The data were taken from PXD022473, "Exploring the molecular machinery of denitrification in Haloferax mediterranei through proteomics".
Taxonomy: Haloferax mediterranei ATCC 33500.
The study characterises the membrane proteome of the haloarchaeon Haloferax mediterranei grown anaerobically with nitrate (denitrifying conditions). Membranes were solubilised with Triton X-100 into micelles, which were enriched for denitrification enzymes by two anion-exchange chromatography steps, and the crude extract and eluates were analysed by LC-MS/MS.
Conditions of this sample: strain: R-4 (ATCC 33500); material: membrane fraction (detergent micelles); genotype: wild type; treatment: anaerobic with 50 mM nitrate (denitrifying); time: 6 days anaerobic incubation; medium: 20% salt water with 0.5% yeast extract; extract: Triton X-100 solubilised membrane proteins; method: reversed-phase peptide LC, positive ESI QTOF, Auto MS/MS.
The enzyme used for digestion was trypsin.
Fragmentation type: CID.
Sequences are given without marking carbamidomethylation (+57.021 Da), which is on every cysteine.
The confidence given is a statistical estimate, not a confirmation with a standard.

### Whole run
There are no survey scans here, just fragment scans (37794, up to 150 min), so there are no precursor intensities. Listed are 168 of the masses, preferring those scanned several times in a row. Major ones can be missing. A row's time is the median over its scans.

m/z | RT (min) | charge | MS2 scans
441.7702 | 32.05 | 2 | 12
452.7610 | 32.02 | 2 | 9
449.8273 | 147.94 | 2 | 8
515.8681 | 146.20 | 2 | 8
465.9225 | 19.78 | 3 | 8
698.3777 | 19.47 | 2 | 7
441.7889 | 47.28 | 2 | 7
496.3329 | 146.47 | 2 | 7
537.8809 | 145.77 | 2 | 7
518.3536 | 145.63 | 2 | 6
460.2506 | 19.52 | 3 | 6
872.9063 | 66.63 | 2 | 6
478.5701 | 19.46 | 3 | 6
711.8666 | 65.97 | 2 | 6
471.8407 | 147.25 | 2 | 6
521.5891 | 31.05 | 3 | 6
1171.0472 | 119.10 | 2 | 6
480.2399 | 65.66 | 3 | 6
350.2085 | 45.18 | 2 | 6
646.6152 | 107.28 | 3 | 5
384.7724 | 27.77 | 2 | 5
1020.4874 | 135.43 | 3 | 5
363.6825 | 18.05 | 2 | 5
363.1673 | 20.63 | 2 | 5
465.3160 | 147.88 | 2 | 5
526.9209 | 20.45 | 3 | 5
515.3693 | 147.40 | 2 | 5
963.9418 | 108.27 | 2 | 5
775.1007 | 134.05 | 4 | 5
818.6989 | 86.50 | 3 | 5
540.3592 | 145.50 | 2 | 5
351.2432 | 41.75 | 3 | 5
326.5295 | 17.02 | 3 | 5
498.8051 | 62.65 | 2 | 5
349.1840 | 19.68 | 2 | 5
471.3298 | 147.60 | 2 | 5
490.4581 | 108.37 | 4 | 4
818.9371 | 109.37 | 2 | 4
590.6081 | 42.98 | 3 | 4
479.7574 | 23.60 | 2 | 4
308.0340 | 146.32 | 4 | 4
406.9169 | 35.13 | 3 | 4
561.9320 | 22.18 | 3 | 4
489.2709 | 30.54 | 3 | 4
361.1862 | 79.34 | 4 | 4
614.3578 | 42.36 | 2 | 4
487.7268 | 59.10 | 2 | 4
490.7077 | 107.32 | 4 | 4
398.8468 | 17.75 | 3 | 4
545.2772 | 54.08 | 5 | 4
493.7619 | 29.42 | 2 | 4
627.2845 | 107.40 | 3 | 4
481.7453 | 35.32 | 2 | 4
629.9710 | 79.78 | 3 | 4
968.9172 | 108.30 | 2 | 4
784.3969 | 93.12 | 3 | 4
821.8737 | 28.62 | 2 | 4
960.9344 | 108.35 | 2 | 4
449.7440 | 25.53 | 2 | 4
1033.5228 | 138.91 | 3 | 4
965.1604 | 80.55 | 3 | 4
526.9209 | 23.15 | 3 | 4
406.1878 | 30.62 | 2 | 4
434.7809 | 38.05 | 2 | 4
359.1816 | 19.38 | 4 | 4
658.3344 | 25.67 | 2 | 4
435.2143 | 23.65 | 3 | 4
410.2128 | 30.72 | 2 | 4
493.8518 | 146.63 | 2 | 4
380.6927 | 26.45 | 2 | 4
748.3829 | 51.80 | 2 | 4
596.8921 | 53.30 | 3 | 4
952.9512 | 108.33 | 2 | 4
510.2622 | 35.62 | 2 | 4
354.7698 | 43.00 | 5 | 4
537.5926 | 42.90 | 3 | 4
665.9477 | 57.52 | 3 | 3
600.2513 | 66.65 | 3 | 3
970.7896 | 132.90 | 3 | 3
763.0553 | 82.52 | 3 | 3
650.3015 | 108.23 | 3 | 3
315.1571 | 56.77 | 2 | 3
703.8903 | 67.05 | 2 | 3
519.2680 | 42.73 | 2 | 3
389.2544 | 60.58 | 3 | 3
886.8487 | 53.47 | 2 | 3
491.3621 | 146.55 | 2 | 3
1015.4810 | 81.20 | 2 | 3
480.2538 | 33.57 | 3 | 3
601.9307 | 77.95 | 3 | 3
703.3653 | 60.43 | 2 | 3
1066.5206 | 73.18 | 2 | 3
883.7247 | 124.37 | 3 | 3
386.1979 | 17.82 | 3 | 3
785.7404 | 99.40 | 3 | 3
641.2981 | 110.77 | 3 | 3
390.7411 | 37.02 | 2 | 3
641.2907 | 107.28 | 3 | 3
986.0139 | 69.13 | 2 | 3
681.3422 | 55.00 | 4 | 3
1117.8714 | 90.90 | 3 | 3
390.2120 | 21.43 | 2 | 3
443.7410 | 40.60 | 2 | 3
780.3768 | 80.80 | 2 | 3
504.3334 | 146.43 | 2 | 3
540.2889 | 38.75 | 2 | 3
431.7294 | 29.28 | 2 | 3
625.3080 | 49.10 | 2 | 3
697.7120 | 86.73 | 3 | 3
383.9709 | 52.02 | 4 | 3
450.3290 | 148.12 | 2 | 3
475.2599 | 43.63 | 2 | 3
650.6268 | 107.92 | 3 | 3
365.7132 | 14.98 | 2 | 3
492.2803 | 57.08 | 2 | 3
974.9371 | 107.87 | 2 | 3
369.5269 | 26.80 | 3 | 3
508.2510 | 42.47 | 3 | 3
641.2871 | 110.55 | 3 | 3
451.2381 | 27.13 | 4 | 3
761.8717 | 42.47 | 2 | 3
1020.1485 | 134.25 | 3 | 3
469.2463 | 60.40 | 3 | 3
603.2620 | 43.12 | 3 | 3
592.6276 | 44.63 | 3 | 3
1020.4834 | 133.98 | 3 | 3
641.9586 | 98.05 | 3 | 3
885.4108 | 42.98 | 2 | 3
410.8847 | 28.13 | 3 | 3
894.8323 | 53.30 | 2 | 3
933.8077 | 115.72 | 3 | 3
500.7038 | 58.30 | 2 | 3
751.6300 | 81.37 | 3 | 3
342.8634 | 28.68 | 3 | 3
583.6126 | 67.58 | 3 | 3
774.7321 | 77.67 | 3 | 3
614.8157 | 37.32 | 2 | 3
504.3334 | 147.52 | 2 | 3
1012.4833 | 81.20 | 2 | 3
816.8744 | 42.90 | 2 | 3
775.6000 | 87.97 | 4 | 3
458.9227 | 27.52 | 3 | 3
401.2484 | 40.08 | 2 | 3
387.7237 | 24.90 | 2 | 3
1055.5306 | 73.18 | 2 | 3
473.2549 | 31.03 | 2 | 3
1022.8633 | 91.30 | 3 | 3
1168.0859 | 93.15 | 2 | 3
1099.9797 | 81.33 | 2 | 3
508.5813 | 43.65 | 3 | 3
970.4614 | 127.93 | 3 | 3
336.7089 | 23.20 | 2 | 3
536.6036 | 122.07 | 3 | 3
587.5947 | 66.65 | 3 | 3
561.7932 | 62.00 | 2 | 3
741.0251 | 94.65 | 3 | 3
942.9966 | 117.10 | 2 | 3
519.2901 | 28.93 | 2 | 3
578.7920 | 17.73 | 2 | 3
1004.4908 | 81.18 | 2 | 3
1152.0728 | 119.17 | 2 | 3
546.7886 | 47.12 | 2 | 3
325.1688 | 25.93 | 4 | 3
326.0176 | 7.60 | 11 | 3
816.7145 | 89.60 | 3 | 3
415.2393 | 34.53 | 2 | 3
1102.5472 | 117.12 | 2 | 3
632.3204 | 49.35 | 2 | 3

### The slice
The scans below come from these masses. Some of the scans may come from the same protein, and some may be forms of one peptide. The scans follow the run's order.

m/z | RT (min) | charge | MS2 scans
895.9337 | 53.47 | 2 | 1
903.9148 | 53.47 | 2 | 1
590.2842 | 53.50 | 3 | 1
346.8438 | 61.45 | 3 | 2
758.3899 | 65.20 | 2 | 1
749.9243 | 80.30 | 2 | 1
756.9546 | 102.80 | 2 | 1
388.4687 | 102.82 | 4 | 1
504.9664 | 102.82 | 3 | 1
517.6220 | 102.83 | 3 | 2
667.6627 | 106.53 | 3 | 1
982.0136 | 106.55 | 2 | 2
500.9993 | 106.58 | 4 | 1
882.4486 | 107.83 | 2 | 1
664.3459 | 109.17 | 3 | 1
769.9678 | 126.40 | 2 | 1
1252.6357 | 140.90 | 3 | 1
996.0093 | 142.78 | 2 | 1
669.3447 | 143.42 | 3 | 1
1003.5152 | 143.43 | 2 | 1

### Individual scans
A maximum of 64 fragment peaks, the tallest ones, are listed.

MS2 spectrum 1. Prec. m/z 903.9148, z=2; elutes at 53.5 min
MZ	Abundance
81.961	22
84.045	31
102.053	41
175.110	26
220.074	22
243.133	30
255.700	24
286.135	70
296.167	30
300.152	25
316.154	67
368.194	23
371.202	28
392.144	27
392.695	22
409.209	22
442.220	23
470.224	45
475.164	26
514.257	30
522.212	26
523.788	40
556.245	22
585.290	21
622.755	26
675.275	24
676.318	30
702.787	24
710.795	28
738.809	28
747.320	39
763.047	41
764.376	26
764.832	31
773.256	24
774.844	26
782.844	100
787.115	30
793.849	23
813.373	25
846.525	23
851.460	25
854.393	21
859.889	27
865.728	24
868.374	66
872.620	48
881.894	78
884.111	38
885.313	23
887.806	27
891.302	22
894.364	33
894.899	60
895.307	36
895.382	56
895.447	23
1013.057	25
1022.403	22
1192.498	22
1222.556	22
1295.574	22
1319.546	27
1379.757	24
Proposed peptide: IEQAELTAGAEAAPTPEA and a potassium ion in place of a proton (+37.956 Da), position not fixed by the fragments
Confidence: 40%
Source protein: Gas vesicle protein A (gvpA, P23761), if the peptide is right
Annotated peaks:
84.045	E-H2O immonium
243.133	b2
316.154	y3
514.257	y5
585.290	y6
894.364	y9
894.899	precursor-H2O^2+
895.382	precursor-NH3^2+
895.447	b9-H2O
1022.403	y11
1222.556	b12

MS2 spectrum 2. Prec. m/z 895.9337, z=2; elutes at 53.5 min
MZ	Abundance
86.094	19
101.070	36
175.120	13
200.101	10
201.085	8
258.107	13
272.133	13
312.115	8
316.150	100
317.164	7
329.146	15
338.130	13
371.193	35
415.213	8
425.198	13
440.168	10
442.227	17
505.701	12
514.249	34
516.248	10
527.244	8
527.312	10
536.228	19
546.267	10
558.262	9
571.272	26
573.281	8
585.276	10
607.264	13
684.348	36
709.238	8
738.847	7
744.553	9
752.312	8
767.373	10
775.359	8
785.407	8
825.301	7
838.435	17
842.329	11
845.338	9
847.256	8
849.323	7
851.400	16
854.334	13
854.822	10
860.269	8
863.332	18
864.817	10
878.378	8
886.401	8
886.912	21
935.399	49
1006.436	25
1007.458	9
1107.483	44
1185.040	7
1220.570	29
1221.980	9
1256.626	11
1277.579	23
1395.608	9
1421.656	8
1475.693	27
Proposed peptide: no reliable match

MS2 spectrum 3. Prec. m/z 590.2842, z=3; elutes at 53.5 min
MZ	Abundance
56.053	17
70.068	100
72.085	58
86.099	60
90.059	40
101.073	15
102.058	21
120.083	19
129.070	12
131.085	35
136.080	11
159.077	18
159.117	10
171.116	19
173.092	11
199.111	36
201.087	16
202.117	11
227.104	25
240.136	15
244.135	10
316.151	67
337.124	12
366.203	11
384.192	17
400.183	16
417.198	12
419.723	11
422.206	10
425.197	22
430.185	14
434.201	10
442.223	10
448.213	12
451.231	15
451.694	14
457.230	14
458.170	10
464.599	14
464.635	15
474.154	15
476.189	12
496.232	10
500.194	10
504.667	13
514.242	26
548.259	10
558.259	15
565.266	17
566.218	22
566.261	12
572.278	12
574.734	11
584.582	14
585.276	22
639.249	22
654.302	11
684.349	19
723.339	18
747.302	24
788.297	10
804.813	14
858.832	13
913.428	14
Proposed peptide: IEQAELTAGAEAAPTPEA
Confidence: 90%
Source protein: Gas vesicle protein A (gvpA, P23761)
Annotated peaks:
86.099	L/I immonium
201.087	y2-H2O
316.151	y3
417.198	y4
425.197	b4-NH3
442.223	b4
496.232	y5-H2O
514.242	y5
585.276	y6
684.349	b6
913.428	y10

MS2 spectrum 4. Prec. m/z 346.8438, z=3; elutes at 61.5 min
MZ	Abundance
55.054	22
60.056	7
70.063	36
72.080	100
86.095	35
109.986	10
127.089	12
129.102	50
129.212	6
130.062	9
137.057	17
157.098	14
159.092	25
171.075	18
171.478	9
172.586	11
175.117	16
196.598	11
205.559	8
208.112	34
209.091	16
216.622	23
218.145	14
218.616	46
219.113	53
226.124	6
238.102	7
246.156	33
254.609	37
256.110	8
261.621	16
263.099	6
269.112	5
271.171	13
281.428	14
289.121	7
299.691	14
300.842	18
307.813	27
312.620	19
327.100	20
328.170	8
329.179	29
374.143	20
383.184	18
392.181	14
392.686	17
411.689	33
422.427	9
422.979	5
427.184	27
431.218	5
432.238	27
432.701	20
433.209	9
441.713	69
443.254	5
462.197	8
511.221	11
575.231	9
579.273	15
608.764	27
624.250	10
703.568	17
Proposed peptide: GVVVDVWAR + a potassium ion in place of a proton (+37.956 Da) (site open)
Confidence: 90%
Source protein: Gas vesicle protein A (gvpA, P23761)
Annotated peaks:
72.080	V immonium
129.102	a2
157.098	b2
159.092	W immonium
175.117	y1
208.112	y3-NH3^2+
216.622	y3^2+
246.156	y2
392.181	y6^2+
432.238	y3
433.209	y7-NH3^2+
441.713	y7^2+

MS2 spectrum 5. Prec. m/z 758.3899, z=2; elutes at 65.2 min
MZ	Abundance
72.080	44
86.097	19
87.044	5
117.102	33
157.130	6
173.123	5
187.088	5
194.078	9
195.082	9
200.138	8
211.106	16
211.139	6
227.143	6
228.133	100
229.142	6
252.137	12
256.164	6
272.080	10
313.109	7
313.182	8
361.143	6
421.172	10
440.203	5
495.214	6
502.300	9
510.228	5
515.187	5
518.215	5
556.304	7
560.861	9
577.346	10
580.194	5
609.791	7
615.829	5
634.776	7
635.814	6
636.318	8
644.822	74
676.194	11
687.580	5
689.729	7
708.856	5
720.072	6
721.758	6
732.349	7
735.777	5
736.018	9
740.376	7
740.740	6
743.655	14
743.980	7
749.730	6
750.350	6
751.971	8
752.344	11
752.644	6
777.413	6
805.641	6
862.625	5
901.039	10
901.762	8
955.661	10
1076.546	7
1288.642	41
Proposed peptide: VQPDSSSLAEVLDR
Confidence: 90%
Source protein: Gas vesicle protein A (gvpA, P23761)
Annotated peaks:
72.080	V immonium
86.097	L/I immonium
200.138	a2
211.106	b2-NH3
228.133	b2
502.300	y4
510.228	b5-NH3
635.814	y12-H2O^2+
636.318	y12-NH3^2+
644.822	y12^2+
708.856	y13^2+
1076.546	y10
1288.642	y12

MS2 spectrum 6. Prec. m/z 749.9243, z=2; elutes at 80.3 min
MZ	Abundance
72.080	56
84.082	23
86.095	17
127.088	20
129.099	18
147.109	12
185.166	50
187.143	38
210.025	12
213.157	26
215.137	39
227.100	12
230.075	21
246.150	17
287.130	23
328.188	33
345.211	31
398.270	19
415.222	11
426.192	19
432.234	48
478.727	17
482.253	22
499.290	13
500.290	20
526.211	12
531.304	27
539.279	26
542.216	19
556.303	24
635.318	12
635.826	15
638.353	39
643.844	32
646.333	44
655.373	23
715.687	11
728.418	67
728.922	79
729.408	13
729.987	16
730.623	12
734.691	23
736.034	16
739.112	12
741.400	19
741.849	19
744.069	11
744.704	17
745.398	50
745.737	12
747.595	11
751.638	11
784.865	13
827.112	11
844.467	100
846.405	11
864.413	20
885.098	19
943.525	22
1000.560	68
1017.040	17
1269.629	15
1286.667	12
Proposed peptide: VLDK[+43.0058]GVVVDVWAR
Confidence: 90%
Source protein: Gas vesicle protein A (gvpA, P23761)
Annotated peaks:
72.080	V immonium
86.095	L/I immonium
185.166	a2
213.157	b2
328.188	b3
432.234	y3
482.253	b4-NH3
499.290	b4
531.304	y4
539.279	b5-NH3
556.303	b5
638.353	b6-NH3
643.844	y11^2+
646.333	y5
655.373	b6
741.400	precursor-NH3^2+
745.398	y6
844.467	y7
943.525	y8
1000.560	y9
1286.667	y11

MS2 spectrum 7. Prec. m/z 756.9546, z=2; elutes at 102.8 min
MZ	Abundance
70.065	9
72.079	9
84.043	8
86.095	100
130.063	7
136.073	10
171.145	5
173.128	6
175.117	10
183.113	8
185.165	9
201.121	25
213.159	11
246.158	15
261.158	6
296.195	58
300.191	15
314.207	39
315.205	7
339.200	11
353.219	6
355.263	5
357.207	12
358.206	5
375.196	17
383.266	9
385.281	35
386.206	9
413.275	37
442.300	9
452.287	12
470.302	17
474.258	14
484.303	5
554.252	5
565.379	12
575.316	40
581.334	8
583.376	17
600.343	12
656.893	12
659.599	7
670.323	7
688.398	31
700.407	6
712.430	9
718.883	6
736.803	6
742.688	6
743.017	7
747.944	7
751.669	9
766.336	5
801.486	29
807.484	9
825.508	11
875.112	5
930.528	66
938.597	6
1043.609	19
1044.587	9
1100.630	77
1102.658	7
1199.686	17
Proposed peptide: ISLVGIEILTVEAR
Confidence: 99%
Source protein: Gas vesicle protein A (gvpA, P23761)
Annotated peaks:
72.079	V immonium
86.095	L/I immonium
173.128	a2
175.117	y1
183.113	b2-H2O
185.165	internal LV-CO
201.121	b2
213.159	internal LV
246.158	y2
296.195	b3-H2O
300.191	internal SLV
314.207	b3
375.196	y3
383.266	internal LVGI
385.281	a4
413.275	b4
442.300	a5
452.287	b5-H2O
470.302	b5
565.379	b6-H2O
575.316	y5
583.376	b6
600.343	y11^2+
656.893	y12^2+
688.398	y6
700.407	y13^2+
712.430	b7
747.944	precursor-H2O^2+
801.486	y7
807.484	b8-H2O
825.508	b8
930.528	y8
938.597	b9
1043.609	y9
1100.630	y10
1199.686	y11

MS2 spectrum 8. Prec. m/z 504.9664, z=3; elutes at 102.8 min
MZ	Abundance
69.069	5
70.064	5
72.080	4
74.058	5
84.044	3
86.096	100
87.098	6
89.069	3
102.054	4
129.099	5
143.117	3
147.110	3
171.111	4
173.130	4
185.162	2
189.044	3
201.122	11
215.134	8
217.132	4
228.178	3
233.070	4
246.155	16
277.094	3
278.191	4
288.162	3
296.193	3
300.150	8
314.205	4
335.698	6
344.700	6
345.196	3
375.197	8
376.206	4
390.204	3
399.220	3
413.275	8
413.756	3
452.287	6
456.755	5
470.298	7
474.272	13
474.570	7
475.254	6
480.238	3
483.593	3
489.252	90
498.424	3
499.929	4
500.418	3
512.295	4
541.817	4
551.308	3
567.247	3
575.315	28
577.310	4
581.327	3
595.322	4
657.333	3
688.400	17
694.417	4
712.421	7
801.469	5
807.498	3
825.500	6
Same neutral mass as scan 7, at another charge and at about the same time. Recurring here: scan 7's b5, b7, b8, y2, y3, y5, y6 and y7.
Proposed peptide: ISLVGIEILTVEAR
Confidence: 90%
Source protein: Gas vesicle protein A (gvpA, P23761)
Annotated peaks:
72.080	V immonium
74.058	T immonium
84.044	E-H2O immonium
86.096	L/I immonium
102.054	E immonium
143.117	internal GI-CO
171.111	internal GI
173.130	a2
201.122	b2
246.155	y2
288.162	y5^2+
296.193	b3-H2O
314.205	b3
335.698	y6-H2O^2+
344.700	y6^2+
375.197	y3
399.220	internal VGIE
413.275	b4
452.287	b5-H2O
456.755	y8-H2O^2+
470.298	b5
474.272	y4
541.817	y10-H2O^2+
575.315	y5
688.400	y6
694.417	b7-H2O
712.421	b7
801.469	y7
807.498	b8-H2O
825.500	b8

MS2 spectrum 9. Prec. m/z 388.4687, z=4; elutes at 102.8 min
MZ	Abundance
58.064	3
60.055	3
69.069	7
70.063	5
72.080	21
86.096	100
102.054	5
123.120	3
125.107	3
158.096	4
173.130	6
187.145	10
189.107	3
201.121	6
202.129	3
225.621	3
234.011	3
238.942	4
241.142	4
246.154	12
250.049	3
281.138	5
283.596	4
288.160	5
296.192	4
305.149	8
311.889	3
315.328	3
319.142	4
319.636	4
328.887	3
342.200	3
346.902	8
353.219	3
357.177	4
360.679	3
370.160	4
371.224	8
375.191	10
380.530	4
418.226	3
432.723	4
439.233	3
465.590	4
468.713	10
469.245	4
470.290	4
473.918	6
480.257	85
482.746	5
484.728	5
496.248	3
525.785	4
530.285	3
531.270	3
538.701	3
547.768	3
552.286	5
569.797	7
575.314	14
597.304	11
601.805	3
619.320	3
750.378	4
Compared with scan 7, the neutral mass is about 37.95 Da heavier. Recurring here: scan 7's b2, b5, y2, y3 and y5. Shifted by that mass, divided by the ion's charge: that scan's b7 to 750.378, y11^2+ to 619.320.
Proposed peptide: ISLVGIEILTVEAR, carrying a calcium ion in place of two protons (+37.947 Da) at an undetermined site
Confidence: 90%
Source protein: Gas vesicle protein A (gvpA, P23761)
Annotated peaks:
72.080	V immonium
86.096	L/I immonium
102.054	E immonium
173.130	a2
201.121	b2
246.154	y2
288.160	y5^2+
296.192	b3-H2O
357.177	y3-H2O
375.191	y3
470.290	b5
484.728	y8^2+
569.797	y10^2+
575.314	y5
619.320	y11^2+
750.378	b7

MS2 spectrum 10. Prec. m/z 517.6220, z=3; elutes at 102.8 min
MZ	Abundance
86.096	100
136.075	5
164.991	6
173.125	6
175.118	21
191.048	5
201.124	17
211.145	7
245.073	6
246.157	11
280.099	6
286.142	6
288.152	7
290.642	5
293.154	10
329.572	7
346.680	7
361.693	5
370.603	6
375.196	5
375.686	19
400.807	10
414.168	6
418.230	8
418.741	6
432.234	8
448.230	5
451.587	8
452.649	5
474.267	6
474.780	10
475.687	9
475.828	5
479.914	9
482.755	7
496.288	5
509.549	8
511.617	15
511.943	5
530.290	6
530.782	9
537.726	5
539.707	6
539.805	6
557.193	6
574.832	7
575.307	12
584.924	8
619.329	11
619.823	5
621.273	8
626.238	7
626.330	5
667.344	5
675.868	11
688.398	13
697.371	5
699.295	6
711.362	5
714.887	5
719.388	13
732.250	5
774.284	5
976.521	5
The same neutral mass as scan 9, at another charge and at about the same time. Shared peaks include that scan's b2, y2, y3, y5 and y11^2+.
Proposed peptide: ISLVGIEILTVEAR + a calcium ion in place of two protons (+37.947 Da) (site open)
Confidence: 90%
Source protein: Gas vesicle protein A (gvpA, P23761)
Annotated peaks:
86.096	L/I immonium
173.125	a2
175.118	y1
201.124	b2
246.157	y2
375.196	y3
474.267	y4
511.617	precursor-H2O^3+
511.943	precursor-NH3^3+
575.307	y5
619.329	y11^2+
667.344	y12-NH3^2+
675.868	y12^2+
688.398	y6
719.388	y13^2+
976.521	b9

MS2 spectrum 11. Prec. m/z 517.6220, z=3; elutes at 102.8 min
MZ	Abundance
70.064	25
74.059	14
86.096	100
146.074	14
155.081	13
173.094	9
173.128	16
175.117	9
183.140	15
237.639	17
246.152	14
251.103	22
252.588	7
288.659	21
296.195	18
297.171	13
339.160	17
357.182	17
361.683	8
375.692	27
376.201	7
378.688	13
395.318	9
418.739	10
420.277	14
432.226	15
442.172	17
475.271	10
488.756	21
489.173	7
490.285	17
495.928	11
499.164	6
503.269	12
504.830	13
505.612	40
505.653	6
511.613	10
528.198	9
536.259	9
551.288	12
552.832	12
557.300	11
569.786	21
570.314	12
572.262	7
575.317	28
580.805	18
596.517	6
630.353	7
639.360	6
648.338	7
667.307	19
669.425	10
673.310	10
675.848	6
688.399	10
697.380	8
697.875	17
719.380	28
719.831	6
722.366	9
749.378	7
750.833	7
Same precursor as scan 10 and at about the same time. Recurring here: that scan's y1, y2, y5, y6 and y13^2+.
Proposed peptide: ISLVGIEILTVEAR + a calcium ion in place of two protons (+37.947 Da) (site open)
Confidence: 90%
Source protein: Gas vesicle protein A (gvpA, P23761)
Annotated peaks:
74.059	T immonium
86.096	L/I immonium
173.128	a2
175.117	y1
237.639	y4^2+
246.152	y2
296.195	b3-H2O
357.182	y3-H2O
511.613	precursor-H2O^3+
557.300	y5-H2O
569.786	y10^2+
575.317	y5
688.399	y6
719.380	y13^2+

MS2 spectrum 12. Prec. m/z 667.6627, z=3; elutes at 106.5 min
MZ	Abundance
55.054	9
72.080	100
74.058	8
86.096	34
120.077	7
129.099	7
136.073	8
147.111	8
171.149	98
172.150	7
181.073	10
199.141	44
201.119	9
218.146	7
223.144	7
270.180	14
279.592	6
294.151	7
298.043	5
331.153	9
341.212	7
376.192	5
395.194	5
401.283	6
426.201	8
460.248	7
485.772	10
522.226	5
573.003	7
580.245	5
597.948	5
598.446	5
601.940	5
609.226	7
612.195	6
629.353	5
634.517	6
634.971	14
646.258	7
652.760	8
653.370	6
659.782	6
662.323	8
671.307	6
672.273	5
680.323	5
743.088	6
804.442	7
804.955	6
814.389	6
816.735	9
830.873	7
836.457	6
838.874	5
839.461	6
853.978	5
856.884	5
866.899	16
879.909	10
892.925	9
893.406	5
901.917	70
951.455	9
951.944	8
Proposed peptide: VVAASVDTFLHYAEEIAK with a calcium ion in place of two protons (+37.947 Da); the site is not settled
Confidence: 30%
Source protein: Gas vesicle protein A (gvpA, P23761), if the peptide is right
Annotated peaks:
72.080	V immonium
74.058	y1^2+
86.096	L/I immonium
120.077	F immonium
136.073	Y immonium
147.111	y1
171.149	a2
199.141	b2
201.119	y2-NH3
218.146	y2
270.180	b3
341.212	b4
671.307	y11-H2O^2+
680.323	y11^2+
830.873	y14^2+
892.925	y16-H2O^2+
893.406	y16-NH3^2+
901.917	y16^2+
951.455	y17^2+

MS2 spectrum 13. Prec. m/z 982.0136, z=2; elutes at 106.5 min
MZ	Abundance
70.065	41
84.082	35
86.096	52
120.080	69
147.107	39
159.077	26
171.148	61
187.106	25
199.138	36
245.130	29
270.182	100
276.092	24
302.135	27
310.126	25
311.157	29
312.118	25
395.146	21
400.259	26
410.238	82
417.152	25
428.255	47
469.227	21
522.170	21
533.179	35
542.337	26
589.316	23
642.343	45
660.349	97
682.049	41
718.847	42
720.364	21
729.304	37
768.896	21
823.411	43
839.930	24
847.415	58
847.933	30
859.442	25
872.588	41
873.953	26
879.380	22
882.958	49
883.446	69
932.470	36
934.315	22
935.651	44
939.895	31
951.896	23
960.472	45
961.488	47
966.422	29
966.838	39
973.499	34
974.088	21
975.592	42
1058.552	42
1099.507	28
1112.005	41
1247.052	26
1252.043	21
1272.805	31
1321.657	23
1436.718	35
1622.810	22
Proposed peptide: VVAASVDTFLHYAEEIAK
Confidence: 99%
Source protein: Gas vesicle protein A (gvpA, P23761)
Annotated peaks:
84.082	K-NH3 immonium
86.096	L/I immonium
120.080	F immonium
159.077	internal AS
171.148	a2
187.106	internal SV
270.182	b3
302.135	internal SVD
410.238	b5-H2O
428.255	b5
589.316	y5
642.343	b7
660.349	y6
718.847	y12^2+
823.411	y7
847.415	y15^2+
873.953	y16-H2O^2+
882.958	y16^2+
932.470	y17^2+
960.472	y8
973.499	precursor-NH3^2+
1321.657	y11
1436.718	y12
1622.810	y14

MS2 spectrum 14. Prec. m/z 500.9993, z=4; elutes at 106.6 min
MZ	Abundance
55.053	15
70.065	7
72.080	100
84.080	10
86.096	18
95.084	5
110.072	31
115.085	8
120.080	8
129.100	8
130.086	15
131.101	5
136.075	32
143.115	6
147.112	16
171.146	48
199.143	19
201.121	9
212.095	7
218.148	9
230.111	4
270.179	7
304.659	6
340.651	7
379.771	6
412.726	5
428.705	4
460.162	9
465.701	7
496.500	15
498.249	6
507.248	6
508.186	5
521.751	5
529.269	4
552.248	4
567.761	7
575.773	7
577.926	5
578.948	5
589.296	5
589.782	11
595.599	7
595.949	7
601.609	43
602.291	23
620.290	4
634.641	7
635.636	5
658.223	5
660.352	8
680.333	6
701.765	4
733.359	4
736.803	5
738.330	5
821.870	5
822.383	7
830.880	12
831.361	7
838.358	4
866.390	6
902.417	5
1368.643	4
Proposed peptide: VVAASVDTFLHYAEEIAK + a calcium ion in place of two protons (+37.947 Da) (site open)
Confidence: 40%
Source protein: Gas vesicle protein A (gvpA, P23761), if the peptide is right
Annotated peaks:
72.080	V immonium
84.080	K-NH3 immonium
86.096	L/I immonium
110.072	H immonium
120.080	F immonium
129.100	y1-H2O
130.086	y1-NH3
136.075	Y immonium
147.112	y1
171.146	a2
199.143	b2
201.121	y2-NH3
218.148	y2
230.111	internal AAS
270.179	b3
496.500	precursor-H2O^4+
577.926	y15^3+
589.782	b11^2+
601.609	y16^3+
602.291	y10-NH3^2+
634.641	y17^3+
660.352	y6
821.870	y14-H2O^2+
830.880	y14^2+
866.390	y15^2+

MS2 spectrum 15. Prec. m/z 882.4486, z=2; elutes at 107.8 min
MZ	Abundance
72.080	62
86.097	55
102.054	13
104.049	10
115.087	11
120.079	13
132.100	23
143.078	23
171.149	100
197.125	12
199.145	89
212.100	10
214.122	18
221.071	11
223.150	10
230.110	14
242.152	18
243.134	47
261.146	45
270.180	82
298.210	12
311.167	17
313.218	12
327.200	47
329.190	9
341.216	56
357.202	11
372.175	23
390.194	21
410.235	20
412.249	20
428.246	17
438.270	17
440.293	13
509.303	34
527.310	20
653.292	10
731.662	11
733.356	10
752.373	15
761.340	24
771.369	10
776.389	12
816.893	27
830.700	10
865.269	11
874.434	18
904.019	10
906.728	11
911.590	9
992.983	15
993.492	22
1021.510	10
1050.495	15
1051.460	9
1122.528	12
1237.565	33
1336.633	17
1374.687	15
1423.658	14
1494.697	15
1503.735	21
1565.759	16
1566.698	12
Relative to scan 13, the neutral mass is about 199.13 Da lighter. The peaks in common include scan 13's b3 and b5. Shifted by that mass: that scan's y5 to 390.194 (y3 here), y8 to 761.340 (y6 here), y11 to 1122.528 (y9 here), y12 to 1237.565 (y10 here), y14 to 1423.658 (y12 here).
Proposed peptide: VVAASVDTFLHYAEEI
Confidence: 99%
Source protein: Gas vesicle protein A (gvpA, P23761)
Annotated peaks:
72.080	V immonium
86.097	L/I immonium
102.054	E immonium
120.079	F immonium
132.100	y1
171.149	a2
199.145	b2
212.100	internal AAS-H2O
230.110	internal AAS
243.134	y2-H2O
261.146	y2
270.180	b3
341.216	b4
372.175	y3-H2O
390.194	y3
410.235	b5-H2O
428.246	b5
509.303	b6-H2O
527.310	b6
752.373	b14^2+
761.340	y6
816.893	b15^2+
874.434	y7
1021.510	y8
1122.528	y9
1237.565	y10
1336.633	y11
1374.687	b13
1423.658	y12
1494.697	y13
1503.735	b14
1565.759	y14

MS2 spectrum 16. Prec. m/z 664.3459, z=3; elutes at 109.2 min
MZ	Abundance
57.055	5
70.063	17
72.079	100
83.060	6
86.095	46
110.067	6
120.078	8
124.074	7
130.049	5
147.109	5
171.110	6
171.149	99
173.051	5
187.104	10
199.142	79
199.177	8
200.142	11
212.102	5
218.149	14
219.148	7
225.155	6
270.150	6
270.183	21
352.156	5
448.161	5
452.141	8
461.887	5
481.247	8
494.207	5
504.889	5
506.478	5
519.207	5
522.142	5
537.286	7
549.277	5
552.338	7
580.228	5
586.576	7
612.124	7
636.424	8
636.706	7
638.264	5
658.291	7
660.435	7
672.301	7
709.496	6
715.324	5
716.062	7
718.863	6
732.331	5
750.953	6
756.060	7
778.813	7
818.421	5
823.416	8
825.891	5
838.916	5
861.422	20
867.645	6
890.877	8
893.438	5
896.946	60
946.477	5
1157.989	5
Proposed peptide: VVAAS[+27.9949]VDTFLHYAEEIAK
Confidence: 35%
Source protein: Gas vesicle protein A (gvpA, P23761), if the peptide is right
Annotated peaks:
72.079	V immonium
86.095	L/I immonium
120.078	F immonium
171.149	a2
199.142	b2
218.149	y2
270.183	b3
537.286	y9^2+
718.863	y12^2+
823.416	y7
825.891	y14^2+
861.422	y15^2+
896.946	y16^2+
946.477	y17^2+

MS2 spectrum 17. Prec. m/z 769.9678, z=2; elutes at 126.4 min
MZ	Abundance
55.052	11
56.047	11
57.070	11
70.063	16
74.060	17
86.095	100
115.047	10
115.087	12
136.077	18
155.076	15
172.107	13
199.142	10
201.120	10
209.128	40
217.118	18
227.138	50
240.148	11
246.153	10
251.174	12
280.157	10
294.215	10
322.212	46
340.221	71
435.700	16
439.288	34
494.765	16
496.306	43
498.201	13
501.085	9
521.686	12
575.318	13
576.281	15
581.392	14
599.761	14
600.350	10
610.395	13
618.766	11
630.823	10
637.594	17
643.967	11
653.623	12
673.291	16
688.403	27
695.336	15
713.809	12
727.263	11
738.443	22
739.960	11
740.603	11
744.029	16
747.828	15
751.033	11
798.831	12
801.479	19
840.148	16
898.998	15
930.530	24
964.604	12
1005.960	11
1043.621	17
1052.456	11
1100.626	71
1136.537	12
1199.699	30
Relative to scan 7, this peptide measures about 26.03 Da heavier. Shared peaks include that scan's y5, y6, y7, y8, y9, y10, y11 and y11^2+. Moved by the same mass: that scan's b7 to 738.443, b9 to 964.604.
Proposed peptide: [+26.0157]-ISLVGIEILTVEAR
Confidence: 90%
Source protein: Gas vesicle protein A (gvpA, P23761)
Annotated peaks:
74.060	T immonium
86.095	L/I immonium
199.142	a2
201.120	internal SL
209.128	b2-H2O
227.138	b2
246.153	y2
322.212	b3-H2O
340.221	b3
439.288	b4
496.306	b5
575.318	y5
600.350	y11^2+
688.403	y6
738.443	b7
801.479	y7
930.530	y8
964.604	b9
1043.621	y9
1100.626	y10
1199.699	y11

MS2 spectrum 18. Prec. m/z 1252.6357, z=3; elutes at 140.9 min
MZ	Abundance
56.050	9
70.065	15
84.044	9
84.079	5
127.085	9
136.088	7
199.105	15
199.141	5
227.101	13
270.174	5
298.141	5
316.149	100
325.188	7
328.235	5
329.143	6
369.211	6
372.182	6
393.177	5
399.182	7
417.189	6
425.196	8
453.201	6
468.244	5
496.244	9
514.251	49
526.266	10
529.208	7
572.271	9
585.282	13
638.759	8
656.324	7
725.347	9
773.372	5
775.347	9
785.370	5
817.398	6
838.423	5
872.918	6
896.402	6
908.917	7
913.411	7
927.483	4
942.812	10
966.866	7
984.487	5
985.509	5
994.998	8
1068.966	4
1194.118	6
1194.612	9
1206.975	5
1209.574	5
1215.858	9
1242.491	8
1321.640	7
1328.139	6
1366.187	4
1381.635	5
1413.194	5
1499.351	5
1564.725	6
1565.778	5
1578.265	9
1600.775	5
Proposed peptide: VVAASVDTFLHYAEEIAK[+43.0058]IEQAELTAGAEAAPTPEA
Confidence: 35%
Source protein: Gas vesicle protein A (gvpA, P23761), if the peptide is right
Annotated peaks:
70.065	P immonium
84.044	E-H2O immonium
199.141	b2
298.141	y3-H2O
316.149	y3
329.143	internal EQA
399.182	y4-H2O
417.189	y4
496.244	y5-H2O
514.251	y5
585.282	y6
656.324	y7
785.370	y8
913.411	y10
985.509	b18-H2O^2+
1413.194	b26-H2O^2+

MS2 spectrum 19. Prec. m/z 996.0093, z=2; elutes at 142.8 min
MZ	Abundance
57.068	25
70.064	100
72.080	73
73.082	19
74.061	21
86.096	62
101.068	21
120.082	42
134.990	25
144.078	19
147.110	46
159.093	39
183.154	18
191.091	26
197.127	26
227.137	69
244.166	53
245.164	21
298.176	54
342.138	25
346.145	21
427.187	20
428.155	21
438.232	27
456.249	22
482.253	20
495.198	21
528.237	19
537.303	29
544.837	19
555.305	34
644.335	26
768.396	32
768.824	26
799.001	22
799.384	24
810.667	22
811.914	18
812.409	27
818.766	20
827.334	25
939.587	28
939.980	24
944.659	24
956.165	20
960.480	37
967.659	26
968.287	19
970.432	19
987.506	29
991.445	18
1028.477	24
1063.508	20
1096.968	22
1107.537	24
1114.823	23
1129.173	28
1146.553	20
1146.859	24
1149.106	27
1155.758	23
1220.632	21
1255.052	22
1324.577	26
Proposed peptide: [+27.9949]-VVAASVDTFLHYAEEIAK
Confidence: 40%
Source protein: Gas vesicle protein A (gvpA, P23761), if the peptide is right
Annotated peaks:
72.080	V immonium
74.061	T immonium
86.096	L/I immonium
120.082	F immonium
227.137	b2
298.176	b3
438.232	b5-H2O
456.249	b5
537.303	b6-H2O
555.305	b6
768.396	y13^2+
811.914	y14^2+
812.409	y14^2+ isotope
960.480	y8
987.506	precursor-NH3^2+
1220.632	y10

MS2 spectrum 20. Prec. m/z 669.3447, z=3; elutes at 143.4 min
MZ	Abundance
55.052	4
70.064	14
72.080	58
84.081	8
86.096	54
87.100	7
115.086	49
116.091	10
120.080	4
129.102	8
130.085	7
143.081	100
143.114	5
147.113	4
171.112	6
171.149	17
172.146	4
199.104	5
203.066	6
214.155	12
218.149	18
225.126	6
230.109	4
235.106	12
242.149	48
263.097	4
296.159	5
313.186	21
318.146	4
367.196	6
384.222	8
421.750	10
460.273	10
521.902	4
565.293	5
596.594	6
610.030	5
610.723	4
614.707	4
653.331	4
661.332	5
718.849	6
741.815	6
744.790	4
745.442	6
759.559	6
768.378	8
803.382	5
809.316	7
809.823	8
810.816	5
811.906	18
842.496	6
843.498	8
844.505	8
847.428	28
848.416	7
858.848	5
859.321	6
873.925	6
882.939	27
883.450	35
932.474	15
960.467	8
Against scan 13, the neutral mass is about 43.00 Da heavier. Recurring here: scan 13's y8, y12^2+, y15^2+, y16^2+ and y17^2+. Shifted by that mass: scan 13's b3 to 313.186.
Proposed peptide: [+43.0058]-VVAASVDTFLHYAEEIAK
Confidence: 85%
Source protein: Gas vesicle protein A (gvpA, P23761)
Annotated peaks:
72.080	V immonium
84.081	K-NH3 immonium
86.096	L/I immonium
87.100	L/I immonium isotope
115.086	a1
116.091	a1 isotope
120.080	F immonium
129.102	y1-H2O
130.085	y1-NH3
143.081	b1
147.113	y1
171.112	internal VA
214.155	a2
218.149	y2
235.106	internal YA
242.149	b2
313.186	b3
384.222	b4
460.273	y4
661.332	y11^2+
718.849	y12^2+
768.378	y13^2+
803.382	y14-NH3^2+
811.906	y14^2+
847.428	y15^2+
873.925	y16-H2O^2+
882.939	y16^2+
932.474	y17^2+
960.467	y8

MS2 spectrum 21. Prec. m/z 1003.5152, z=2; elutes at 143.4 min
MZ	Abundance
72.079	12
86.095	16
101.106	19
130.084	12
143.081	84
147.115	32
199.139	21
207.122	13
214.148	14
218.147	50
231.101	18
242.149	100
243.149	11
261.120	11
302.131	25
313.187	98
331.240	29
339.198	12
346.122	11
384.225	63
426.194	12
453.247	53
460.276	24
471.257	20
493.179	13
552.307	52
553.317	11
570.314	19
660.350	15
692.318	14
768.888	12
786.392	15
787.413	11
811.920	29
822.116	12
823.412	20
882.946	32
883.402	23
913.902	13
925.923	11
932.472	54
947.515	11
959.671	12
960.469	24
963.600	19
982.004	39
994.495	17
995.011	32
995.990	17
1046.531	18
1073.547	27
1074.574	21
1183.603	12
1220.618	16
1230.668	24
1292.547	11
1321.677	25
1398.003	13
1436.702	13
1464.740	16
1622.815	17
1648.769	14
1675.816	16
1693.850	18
The same neutral mass as scan 20, in a different charge state and at about the same time. Recurring here: that scan's b4, y1, y2, y4, y8, y14^2+, y16^2+ and y17^2+.
Proposed peptide: [+43.0058]-VVAASVDTFLHYAEEIAK
Confidence: 90%
Source protein: Gas vesicle protein A (gvpA, P23761)
Annotated peaks:
72.079	V immonium
86.095	L/I immonium
101.106	K immonium
130.084	y1-NH3
143.081	b1
147.115	y1
218.147	y2
242.149	b2
313.187	b3
331.240	y3
384.225	b4
453.247	b5-H2O
460.276	y4
471.257	b5
552.307	b6-H2O
570.314	b6
660.350	y6
786.392	b8
811.920	y14^2+
823.412	y7
882.946	y16^2+
932.472	y17^2+
960.469	y8
994.495	precursor-H2O^2+
995.011	precursor-NH3^2+
1046.531	b10
1073.547	y9
1183.603	b11
1220.618	y10
1321.677	y11
1436.702	y12
1622.815	y14
1675.816	b15
1693.850	y15

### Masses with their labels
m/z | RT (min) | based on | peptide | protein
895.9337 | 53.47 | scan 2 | unknown | -
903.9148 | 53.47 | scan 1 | IEQAELTAGAEAAPTPEA and a potassium ion in place of a proton (+37.956 Da), position not fixed by the fragments (only a guess) | gvpA, if the peptide is right
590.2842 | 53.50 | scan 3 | IEQAELTAGAEAAPTPEA | gvpA
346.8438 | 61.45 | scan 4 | GVVVDVWAR with a potassium ion in place of a proton (+37.956 Da); the site is not settled | gvpA
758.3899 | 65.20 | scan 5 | VQPDSSSLAEVLDR | gvpA
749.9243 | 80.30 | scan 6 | VLDK[+43.0058]GVVVDVWAR | gvpA
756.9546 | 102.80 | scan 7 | ISLVGIEILTVEAR | gvpA
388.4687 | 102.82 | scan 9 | ISLVGIEILTVEAR and a calcium ion in place of two protons (+37.947 Da), position not fixed by the fragments | gvpA
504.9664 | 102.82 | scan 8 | ISLVGIEILTVEAR | gvpA
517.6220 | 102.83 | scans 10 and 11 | ISLVGIEILTVEAR with a calcium ion in place of two protons (+37.947 Da); the site is not settled | gvpA
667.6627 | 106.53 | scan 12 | VVAASVDTFLHYAEEIAK with a calcium ion in place of two protons (+37.947 Da) (unlocalised) (only a guess) | gvpA, if the peptide is right
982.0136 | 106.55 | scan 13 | VVAASVDTFLHYAEEIAK | gvpA
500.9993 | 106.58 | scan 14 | VVAASVDTFLHYAEEIAK and a calcium ion in place of two protons (+37.947 Da), position not fixed by the fragments (only a guess) | gvpA, if the peptide is right
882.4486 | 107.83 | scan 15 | VVAASVDTFLHYAEEI | gvpA
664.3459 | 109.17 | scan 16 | VVAAS[+27.9949]VDTFLHYAEEIAK (only a guess) | gvpA, if the peptide is right
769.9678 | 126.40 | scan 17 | [+26.0157]-ISLVGIEILTVEAR | gvpA
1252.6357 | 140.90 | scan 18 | VVAASVDTFLHYAEEIAK[+43.0058]IEQAELTAGAEAAPTPEA (only a guess) | gvpA, if the peptide is right
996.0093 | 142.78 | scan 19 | [+27.9949]-VVAASVDTFLHYAEEIAK (only a guess) | gvpA, if the peptide is right
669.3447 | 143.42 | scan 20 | [+43.0058]-VVAASVDTFLHYAEEIAK | gvpA
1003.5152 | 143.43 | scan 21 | [+43.0058]-VVAASVDTFLHYAEEIAK | gvpA

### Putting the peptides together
- Scans 3, 4, 5, 6, 7, 8, 9, 10, 11, 13, 15, 17, 20 and 21: 7 peptides of Gas vesicle protein A (gvpA, P23761). These scans cover residues 2-78 of its 78 residues. Scans 1, 12, 14, 16, 18 and 19 may belong here too.